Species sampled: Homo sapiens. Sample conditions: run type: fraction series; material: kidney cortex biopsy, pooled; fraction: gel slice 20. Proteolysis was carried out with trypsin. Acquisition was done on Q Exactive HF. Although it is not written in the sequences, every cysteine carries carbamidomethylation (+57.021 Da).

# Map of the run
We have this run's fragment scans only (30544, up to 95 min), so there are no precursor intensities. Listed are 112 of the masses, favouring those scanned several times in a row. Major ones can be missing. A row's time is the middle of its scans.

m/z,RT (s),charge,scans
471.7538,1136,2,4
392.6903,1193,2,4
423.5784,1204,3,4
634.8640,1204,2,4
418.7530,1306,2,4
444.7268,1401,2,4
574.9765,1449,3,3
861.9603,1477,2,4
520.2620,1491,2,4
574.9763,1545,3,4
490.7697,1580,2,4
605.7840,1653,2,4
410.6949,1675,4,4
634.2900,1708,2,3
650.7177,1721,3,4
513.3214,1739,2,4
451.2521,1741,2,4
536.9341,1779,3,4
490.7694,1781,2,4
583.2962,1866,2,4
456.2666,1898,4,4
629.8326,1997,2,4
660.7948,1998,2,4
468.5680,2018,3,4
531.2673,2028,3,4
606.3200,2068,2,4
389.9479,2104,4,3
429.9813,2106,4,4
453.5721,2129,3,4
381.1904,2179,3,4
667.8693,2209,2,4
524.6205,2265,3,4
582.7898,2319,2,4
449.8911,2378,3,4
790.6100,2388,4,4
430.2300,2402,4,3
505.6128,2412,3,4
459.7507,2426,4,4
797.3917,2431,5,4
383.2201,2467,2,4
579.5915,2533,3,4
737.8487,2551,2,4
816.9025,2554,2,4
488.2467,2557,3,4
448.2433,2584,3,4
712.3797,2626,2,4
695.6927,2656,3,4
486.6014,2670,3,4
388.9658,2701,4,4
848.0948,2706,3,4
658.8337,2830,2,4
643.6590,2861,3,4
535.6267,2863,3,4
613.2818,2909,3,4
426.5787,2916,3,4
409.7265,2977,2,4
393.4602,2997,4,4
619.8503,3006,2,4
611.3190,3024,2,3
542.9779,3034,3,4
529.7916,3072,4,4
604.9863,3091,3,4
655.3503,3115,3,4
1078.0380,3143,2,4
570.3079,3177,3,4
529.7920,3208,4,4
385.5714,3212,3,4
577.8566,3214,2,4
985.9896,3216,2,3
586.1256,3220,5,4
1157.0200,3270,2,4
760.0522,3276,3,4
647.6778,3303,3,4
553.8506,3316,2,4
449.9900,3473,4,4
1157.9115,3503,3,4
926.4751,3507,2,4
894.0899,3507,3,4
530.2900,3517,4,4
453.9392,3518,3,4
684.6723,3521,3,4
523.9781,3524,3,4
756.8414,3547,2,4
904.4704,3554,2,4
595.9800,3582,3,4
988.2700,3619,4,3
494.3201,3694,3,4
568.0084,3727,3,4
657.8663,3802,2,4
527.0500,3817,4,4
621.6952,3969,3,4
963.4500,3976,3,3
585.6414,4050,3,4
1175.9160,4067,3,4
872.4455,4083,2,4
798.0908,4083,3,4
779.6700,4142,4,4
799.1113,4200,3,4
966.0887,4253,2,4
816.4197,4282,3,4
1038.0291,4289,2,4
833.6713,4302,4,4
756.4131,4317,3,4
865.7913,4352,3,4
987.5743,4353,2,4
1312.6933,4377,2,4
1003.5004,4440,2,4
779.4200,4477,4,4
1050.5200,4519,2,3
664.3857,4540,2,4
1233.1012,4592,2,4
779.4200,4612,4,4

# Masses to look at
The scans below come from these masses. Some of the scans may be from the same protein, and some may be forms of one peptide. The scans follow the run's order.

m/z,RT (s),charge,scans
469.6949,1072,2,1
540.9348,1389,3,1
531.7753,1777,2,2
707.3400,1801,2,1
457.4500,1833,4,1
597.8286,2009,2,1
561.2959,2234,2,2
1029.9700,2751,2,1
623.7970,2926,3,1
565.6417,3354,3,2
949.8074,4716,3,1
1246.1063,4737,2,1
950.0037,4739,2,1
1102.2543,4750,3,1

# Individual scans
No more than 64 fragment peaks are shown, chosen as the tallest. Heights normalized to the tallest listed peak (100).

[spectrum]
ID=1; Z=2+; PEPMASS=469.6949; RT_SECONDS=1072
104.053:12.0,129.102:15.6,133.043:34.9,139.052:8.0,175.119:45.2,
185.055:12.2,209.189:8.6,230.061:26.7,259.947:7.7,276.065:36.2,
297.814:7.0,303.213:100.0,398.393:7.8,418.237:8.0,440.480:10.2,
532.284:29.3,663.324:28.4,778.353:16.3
Peak identities: 104.05 Imm-M, 133.04 a1, 175.12 y1, 276.07 b2, 303.21 y2, 418.24 y3, 532.28 y4, 663.32 y5, 778.35 y6
Candidate: CDMNDKR
Assignment confidence: almost certain, 99%
Other possibilities: none

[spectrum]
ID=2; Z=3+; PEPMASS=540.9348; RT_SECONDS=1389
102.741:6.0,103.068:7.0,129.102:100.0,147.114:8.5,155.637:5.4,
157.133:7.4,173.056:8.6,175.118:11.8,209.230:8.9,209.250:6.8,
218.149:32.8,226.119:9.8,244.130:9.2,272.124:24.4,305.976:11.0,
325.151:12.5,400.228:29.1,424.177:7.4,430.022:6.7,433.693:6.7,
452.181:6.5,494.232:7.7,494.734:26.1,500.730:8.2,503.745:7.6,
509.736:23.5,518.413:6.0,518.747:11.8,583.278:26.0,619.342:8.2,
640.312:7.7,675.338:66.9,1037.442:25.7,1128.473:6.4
Peak identities: 129.10 y1-H2O, 147.11 y1, 173.06 b2, 218.15 y2, 244.13 a3, 272.12 b3, 325.15 b4-H2O, 583.28 y10 2+, 619.34 y6, 675.34 y12 2+, 1037.44 y9
Candidate: DGVALKCEESGKEAK
Assignment confidence: almost certain, 99%
Other possibilities: none

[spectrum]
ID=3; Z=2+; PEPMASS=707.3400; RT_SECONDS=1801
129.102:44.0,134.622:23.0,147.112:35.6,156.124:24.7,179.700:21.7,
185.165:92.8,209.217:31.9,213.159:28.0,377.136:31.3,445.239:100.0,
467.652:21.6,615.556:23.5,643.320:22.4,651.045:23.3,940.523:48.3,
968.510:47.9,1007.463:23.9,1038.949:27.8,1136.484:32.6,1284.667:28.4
Peak identities: none
Candidate: unknown

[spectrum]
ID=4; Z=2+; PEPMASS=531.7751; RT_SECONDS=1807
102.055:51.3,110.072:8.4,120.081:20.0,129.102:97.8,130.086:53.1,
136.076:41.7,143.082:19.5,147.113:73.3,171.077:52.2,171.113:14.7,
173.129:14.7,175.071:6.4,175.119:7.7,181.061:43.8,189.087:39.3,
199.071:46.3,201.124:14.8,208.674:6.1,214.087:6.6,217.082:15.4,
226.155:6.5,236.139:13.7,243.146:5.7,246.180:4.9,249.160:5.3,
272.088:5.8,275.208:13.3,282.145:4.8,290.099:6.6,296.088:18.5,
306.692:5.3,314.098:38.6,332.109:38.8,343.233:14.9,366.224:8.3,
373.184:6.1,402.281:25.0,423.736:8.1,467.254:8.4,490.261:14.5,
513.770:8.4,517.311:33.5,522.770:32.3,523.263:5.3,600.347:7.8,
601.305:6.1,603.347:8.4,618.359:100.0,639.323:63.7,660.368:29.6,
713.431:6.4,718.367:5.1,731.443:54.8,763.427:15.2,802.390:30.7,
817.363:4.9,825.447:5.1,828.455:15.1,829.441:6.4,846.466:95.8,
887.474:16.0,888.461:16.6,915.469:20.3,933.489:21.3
Peak identities: 102.06 a1, 129.10 y1-H2O, 130.09 y1-NH3, 147.11 y1, 189.09 a2, 199.07 b2-H2O, 217.08 b2, 246.18 y2, 314.10 b3-H2O, 332.11 b3, 366.22 y6 2+, 373.18 int TDR, 402.28 y3, 423.74 y7 2+, 467.25 y8 2+, 517.31 y4, 522.77 prec-H2O 2+, 523.26 prec-NH3 2+, 600.35 y5-H2O, 618.36 y5, 713.43 y6-H2O, 731.44 y6, 817.36 b7, 828.46 y7-H2O, 829.44 y7-NH3, 846.47 y7, 933.49 y8
Candidate: [Acetyl]-SSDLTDRVK
Assignment confidence: highly likely, 90%
Other possibilities: none

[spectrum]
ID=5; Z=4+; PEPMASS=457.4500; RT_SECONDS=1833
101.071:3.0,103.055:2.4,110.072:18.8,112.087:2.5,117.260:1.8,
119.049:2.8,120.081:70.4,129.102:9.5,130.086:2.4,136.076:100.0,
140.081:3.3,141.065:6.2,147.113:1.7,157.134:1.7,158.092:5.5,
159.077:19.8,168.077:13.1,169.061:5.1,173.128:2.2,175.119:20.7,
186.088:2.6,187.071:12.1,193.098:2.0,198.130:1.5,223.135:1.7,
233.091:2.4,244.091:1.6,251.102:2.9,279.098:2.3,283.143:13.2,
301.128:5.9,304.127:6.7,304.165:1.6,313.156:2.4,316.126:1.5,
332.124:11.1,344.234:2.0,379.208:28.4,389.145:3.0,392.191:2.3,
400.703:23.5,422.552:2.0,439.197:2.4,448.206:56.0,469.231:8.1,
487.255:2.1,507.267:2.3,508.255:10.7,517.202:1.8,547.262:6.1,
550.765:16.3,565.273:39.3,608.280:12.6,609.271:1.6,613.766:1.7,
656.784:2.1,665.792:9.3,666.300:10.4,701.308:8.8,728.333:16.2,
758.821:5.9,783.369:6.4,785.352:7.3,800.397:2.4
Peak identities: 110.07 Imm-H, 112.09 Imm-R-NH3, 120.08 Imm-F, 136.08 Imm-Y, 158.09 y1-NH3, 159.08 int DA-CO, 175.12 y1, 187.07 int DA, 223.14 y3 2+, 244.09 int EN, 251.10 int YD-CO, 279.10 int YD, 283.14 a2, 301.13 int YH, 313.16 y7 3+, 392.19 y6-NH3 2+, 400.70 y6 2+, 469.23 y7 2+, 550.77 y8 2+, 608.28 y9 2+, 656.78 y10-H2O 2+, 665.79 y10 2+, 701.31 y11 2+, 758.82 y12 2+, 783.37 y6-NH3, 800.40 y6
Candidate: FYDADDYHPEENRR
Assignment confidence: almost certain, 99%
Other possibilities: none
Another precursor seems to contribute: QGYGEGFR [z=2] - 186.09 b2, 379.21 y3, 565.27 y5, 728.33 y6, 785.35 y7

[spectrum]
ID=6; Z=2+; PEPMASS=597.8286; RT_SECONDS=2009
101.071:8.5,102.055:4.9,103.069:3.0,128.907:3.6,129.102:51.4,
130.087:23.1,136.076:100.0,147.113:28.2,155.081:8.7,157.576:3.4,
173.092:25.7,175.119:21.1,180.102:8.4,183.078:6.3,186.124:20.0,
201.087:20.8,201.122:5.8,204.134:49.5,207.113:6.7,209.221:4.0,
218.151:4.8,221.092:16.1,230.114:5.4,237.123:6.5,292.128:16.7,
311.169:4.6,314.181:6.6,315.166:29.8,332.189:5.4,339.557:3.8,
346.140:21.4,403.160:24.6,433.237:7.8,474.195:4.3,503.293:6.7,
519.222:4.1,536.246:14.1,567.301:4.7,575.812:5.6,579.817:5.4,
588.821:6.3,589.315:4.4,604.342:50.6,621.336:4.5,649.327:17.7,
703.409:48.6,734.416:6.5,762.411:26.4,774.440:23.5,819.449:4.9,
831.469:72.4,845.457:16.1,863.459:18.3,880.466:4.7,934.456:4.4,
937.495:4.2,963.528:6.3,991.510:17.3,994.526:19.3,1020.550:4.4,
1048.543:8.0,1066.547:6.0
Peak identities: 101.07 Imm-Q, 129.10 y1-H2O, 130.09 y1-NH3, 136.08 Imm-Y, 147.11 y1, 186.12 y2-H2O, 204.13 y2, 230.11 int TQ, 237.12 a2, 314.18 y3-H2O, 315.17 y3-NH3, 332.19 y3, 433.24 y4, 519.22 b4-NH3, 536.25 b4, 588.82 prec-H2O 2+, 589.32 prec-NH3 2+, 621.34 a5, 649.33 b5, 734.42 a6, 762.41 b6, 774.44 y7, 845.46 b7-H2O, 863.46 b7, 963.53 a8, 991.51 b8, 1020.55 a9, 1048.54 b9
Candidate: TYRDILTQGK
Assignment confidence: almost certain, 99%
Other possibilities: none

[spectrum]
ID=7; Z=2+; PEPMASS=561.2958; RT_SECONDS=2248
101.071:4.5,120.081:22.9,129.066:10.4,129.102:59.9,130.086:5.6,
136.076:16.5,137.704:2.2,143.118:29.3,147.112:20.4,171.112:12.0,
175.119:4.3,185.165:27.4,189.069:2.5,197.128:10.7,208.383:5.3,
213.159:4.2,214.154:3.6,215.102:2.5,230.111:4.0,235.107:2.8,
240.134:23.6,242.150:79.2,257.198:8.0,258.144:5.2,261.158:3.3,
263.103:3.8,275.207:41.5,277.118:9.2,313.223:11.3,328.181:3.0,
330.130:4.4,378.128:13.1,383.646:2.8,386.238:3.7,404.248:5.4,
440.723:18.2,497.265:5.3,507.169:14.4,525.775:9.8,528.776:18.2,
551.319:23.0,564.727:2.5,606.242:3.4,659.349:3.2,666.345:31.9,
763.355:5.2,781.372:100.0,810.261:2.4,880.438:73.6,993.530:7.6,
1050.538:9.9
Peak identities: 101.07 a2, 120.08 Imm-F, 129.07 b2, 129.10 y1-H2O, 130.09 y1-NH3, 143.12 int GL-CO, 147.11 y1, 171.11 int GL, 185.17 int LV-CO, 213.16 int LV, 214.15 a3, 215.10 int VD, 235.11 int DF-CO, 240.13 int EK-H2O, 242.15 b3, 257.20 y2-H2O, 258.14 int EK, 263.10 int DF, 275.21 y2, 277.12 int FE, 330.13 int VDD, 378.13 int DDF, 386.24 y3-H2O, 404.25 y3, 440.72 y7 2+, 497.27 y8 2+, 507.17 int DDFE, 525.78 y9 2+, 551.32 y4, 666.35 y5, 763.36 y6-H2O, 781.37 y6, 880.44 y7, 993.53 y8, 1050.54 y9
Candidate: AGLVDDFEKK
Assignment confidence: almost certain, 99%
Other possibilities: none

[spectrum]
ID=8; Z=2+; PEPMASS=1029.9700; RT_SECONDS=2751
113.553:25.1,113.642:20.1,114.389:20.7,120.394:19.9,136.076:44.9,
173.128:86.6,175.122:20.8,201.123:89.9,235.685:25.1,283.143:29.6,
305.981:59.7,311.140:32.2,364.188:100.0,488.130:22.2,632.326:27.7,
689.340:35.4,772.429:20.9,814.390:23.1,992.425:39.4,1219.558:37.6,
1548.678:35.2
Peak identities: 136.08 Imm-Y, 173.13 a2, 201.12 b2, 283.14 int YF-CO, 311.14 int YF, 364.19 b3, 632.33 y5, 689.34 y6, 814.39 y7-H2O, 992.43 y8, 1219.56 y10, 1548.68 y13
Candidate: TVYFAEEVQCE[Methyl]GNSFHK
Assignment confidence: about even, 40%
Other possibilities: none

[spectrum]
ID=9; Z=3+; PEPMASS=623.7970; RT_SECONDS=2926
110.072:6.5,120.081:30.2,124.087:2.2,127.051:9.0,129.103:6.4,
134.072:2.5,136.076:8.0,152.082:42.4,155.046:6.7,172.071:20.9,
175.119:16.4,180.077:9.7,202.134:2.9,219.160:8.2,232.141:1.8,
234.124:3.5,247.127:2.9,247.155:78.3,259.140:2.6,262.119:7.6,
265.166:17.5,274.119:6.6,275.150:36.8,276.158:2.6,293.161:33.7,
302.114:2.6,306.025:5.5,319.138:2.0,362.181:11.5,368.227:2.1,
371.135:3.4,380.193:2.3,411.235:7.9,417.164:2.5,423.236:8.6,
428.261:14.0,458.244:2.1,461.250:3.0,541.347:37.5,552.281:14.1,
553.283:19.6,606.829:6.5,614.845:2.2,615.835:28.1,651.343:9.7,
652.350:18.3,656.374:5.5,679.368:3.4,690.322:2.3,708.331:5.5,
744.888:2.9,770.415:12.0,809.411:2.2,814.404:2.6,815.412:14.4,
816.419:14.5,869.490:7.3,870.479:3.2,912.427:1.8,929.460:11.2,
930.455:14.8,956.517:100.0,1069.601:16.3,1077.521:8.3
Peak identities: none
Candidate: no reliable match
Seems to contain ions of: GNFNYVEFTR [z=2] - 172.07 b2, 175.12 y1, 319.14 b3, 423.24 y3, 552.28 y4, 651.34 y5, 814.40 y6

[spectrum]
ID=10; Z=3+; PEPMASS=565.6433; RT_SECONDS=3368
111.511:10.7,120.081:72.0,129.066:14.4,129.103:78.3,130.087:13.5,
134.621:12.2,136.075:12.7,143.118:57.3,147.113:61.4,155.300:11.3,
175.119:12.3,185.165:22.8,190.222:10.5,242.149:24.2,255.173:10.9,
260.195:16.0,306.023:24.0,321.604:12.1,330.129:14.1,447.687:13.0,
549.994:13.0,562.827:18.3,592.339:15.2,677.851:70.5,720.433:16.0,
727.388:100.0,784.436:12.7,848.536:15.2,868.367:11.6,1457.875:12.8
Against scan 7, the neutral mass is about 573.33 Da heavier. Recurring here: that scan's b2, b3 and y1. Shifted by that mass, divided by the ion's charge: that scan's y2 to 848.54 (y7 here), y7 2+ to 727.39 (y12 2+ here).
Peak identities: 120.08 Imm-F, 129.07 b2, 129.10 y1-H2O, 130.09 y1-NH3, 147.11 y1, 242.15 b3, 260.20 y2, 330.13 int VDD, 562.83 y9 2+, 592.34 y5, 677.85 y11 2+, 720.43 y6, 727.39 y12 2+, 848.54 y7
Candidate: AGLVDDFEKKFNALK
Assignment confidence: almost certain, 99%
Other possibilities: none

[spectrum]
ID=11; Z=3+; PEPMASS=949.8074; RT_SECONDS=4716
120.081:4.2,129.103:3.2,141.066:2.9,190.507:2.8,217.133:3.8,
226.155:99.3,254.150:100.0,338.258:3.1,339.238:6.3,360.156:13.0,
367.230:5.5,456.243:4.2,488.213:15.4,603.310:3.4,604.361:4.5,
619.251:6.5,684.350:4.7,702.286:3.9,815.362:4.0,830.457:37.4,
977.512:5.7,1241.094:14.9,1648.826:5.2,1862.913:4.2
Peak identities: 120.08 Imm-F, 129.10 y1-H2O, 141.07 b1, 226.16 a2, 254.15 b2, 339.24 a3, 360.16 int PFD, 367.23 b3, 456.24 int PETK, 488.21 int PFDQ, 604.36 y5, 619.25 int PFDQM, 684.35 int PETKLD, 830.46 y7, 977.51 y8, 1241.09 y21 2+, 1648.83 y14, 1862.91 y16
Candidate: [Delta:H(2)C(2)]-NLIPFDQMTIEDLNEAFPETKLDK
Assignment confidence: about even, 40%
Other possibilities: none

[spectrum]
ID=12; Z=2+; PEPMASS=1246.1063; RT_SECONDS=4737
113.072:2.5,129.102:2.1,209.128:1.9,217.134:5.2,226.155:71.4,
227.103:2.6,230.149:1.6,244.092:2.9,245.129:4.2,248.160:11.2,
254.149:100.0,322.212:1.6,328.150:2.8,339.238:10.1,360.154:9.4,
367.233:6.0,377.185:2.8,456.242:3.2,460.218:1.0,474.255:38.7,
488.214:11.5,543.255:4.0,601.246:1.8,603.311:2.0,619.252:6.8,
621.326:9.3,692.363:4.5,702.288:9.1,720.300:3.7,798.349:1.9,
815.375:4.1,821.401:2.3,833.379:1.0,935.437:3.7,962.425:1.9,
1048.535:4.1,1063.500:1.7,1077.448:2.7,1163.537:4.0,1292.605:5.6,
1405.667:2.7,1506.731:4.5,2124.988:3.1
Peak identities: 113.07 a1, 129.10 y1-H2O, 217.13 int PF-CO, 226.16 a2, 227.10 int PE, 230.15 y2-H2O, 244.09 int DQ, 245.13 int PF, 248.16 y2, 254.15 b2, 328.15 int PET, 339.24 a3, 360.15 int PFD, 367.23 b3, 456.24 y4-H2O, 474.26 y4, 488.21 int PFDQ, 603.31 y5-H2O, 619.25 int PFDQM, 621.33 y5, 692.36 y6, 720.30 int PFDQMT, 821.40 y7, 935.44 y8, 1048.54 y9, 1163.54 y10, 1292.61 y11, 1405.67 y12, 1506.73 y13, 2124.99 y18
Candidate: [Delta:H(2)C(2)]-NLIPFDQMTIEDLNEAFPETK
Assignment confidence: highly likely, 85%
Other possibilities: none

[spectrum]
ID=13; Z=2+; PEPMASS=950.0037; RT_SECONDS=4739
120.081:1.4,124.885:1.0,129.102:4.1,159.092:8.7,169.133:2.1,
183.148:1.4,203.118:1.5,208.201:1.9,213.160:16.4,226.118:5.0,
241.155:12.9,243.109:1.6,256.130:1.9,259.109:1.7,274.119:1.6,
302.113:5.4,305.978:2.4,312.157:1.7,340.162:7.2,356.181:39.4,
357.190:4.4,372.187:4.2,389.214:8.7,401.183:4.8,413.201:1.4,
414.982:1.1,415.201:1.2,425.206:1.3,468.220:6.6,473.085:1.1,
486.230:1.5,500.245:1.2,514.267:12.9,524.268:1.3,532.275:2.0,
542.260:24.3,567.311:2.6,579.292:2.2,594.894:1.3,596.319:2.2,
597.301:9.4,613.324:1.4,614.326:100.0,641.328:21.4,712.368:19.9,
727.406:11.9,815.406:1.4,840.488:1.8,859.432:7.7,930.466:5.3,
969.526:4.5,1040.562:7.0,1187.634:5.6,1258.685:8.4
Peak identities: 120.08 Imm-F, 129.10 y1-H2O, 159.09 Imm-W, 213.16 a2, 226.12 int PQ, 241.16 b2, 243.11 int QN, 274.12 int DW-CO, 302.11 int DW, 340.16 int PQN, 356.18 b3, 357.19 int WVA, 372.19 y3-NH3, 389.21 y3, 401.18 int DWV, 468.22 int PQNQ, 500.25 y4-NH3, 514.27 a4, 542.26 b4, 597.30 y5-NH3, 614.33 y5, 641.33 b5, 712.37 b6, 727.41 y6, 840.49 y7, 859.43 b7, 930.47 b8, 969.53 y8, 1040.56 y9, 1187.63 y10, 1258.69 y11
Candidate: [Delta:H(2)C(2)]-TIDWVAFAEIIPQNQK
Assignment confidence: highly likely, 90%
Other possibilities: none

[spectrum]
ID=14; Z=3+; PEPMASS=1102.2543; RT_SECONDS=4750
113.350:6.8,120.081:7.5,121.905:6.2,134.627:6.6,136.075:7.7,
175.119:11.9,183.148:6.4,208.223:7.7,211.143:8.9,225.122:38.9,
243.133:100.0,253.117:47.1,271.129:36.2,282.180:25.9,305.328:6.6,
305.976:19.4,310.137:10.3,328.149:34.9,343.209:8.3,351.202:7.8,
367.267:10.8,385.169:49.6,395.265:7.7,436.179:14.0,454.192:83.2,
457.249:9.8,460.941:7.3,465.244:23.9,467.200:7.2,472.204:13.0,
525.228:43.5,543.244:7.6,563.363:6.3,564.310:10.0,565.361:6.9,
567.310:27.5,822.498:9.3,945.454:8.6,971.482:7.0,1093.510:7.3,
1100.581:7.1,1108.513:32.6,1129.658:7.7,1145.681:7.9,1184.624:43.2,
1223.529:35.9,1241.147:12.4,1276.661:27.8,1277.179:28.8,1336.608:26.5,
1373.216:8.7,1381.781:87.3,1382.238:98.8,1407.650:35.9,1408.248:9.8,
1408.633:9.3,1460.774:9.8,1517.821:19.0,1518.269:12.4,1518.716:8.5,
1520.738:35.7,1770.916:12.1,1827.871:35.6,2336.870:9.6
Peak identities: 136.08 Imm-Y, 175.12 y1, 183.15 int PL-CO, 211.14 int PL, 243.13 a2, 253.12 b2-H2O, 271.13 b2, 282.18 int APL, 310.14 b3-H2O, 328.15 b3, 343.21 y3, 385.17 b4, 395.27 int PLAI, 454.19 b5-H2O, 457.25 y4, 472.20 b5, 525.23 b6-H2O, 543.24 b6, 945.45 y9, 1108.51 y10, 1184.62 y23 2+, 1223.53 y11, 1241.15 y24 2+, 1276.66 y25 2+, 1336.61 y12, 1373.22 y27-NH3 2+, 1381.78 y27 2+, 1407.65 y13, 1408.25 y28-H2O 2+, 1460.77 y29 2+, 1517.82 y31 2+, 1520.74 y14, 1770.92 y16
Candidate: [Acetyl]-DLGGSAPLAIGLSVALGHLLAIDYTGCGINPAR
Assignment confidence: highly likely, 90%
Other possibilities: none

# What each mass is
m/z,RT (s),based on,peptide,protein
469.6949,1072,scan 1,CDMNDKR,RAB8B
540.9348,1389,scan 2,DGVALKCEESGKEAK,IDNK
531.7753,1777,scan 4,[Acetyl]-SSDLTDRVK,AQP1
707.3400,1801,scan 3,unknown,-
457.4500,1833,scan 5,FYDADDYHPEENRR,IDNK
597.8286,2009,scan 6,TYRDILTQGK,IDNK
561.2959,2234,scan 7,AGLVDDFEKK,ATP5PD
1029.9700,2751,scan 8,TVYFAEEVQCE[Methyl]GNSFHK (only a guess),"CSRP1, if the peptide is right"
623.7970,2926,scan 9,unknown,-
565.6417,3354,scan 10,AGLVDDFEKKFNALK,ATP5PD
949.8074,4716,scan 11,[Delta:H(2)C(2)]-NLIPFDQMTIEDLNEAFPETKLDK (only a guess),"ATP5PD, if the peptide is right"
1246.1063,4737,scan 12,[Delta:H(2)C(2)]-NLIPFDQMTIEDLNEAFPETK,ATP5PD
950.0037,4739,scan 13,[Delta:H(2)C(2)]-TIDWVAFAEIIPQNQK,ATP5PD
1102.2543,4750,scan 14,[Acetyl]-DLGGSAPLAIGLSVALGHLLAIDYTGCGINPAR,AQP1

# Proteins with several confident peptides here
- Scans 2, 5 and 6: 3 peptides of Probable gluconokinase (IDNK, Q5T6J7). These scans cover residues 32-45 and 89-113 of its 187 residues.
- Scans 4 and 14: 2 peptides of Aquaporin-1 (AQP1, P29972). These scans cover residues 163-195 and 235-243 of its 269 residues.
- Scans 7, 10, 12 and 13: 4 peptides of ATP synthase peripheral stalk subunit d, mitochondrial (ATP5PD, O75947). These scans cover residues 10-25, 64-78 and 124-144 of its 161 residues. Scan 11 may belong here too.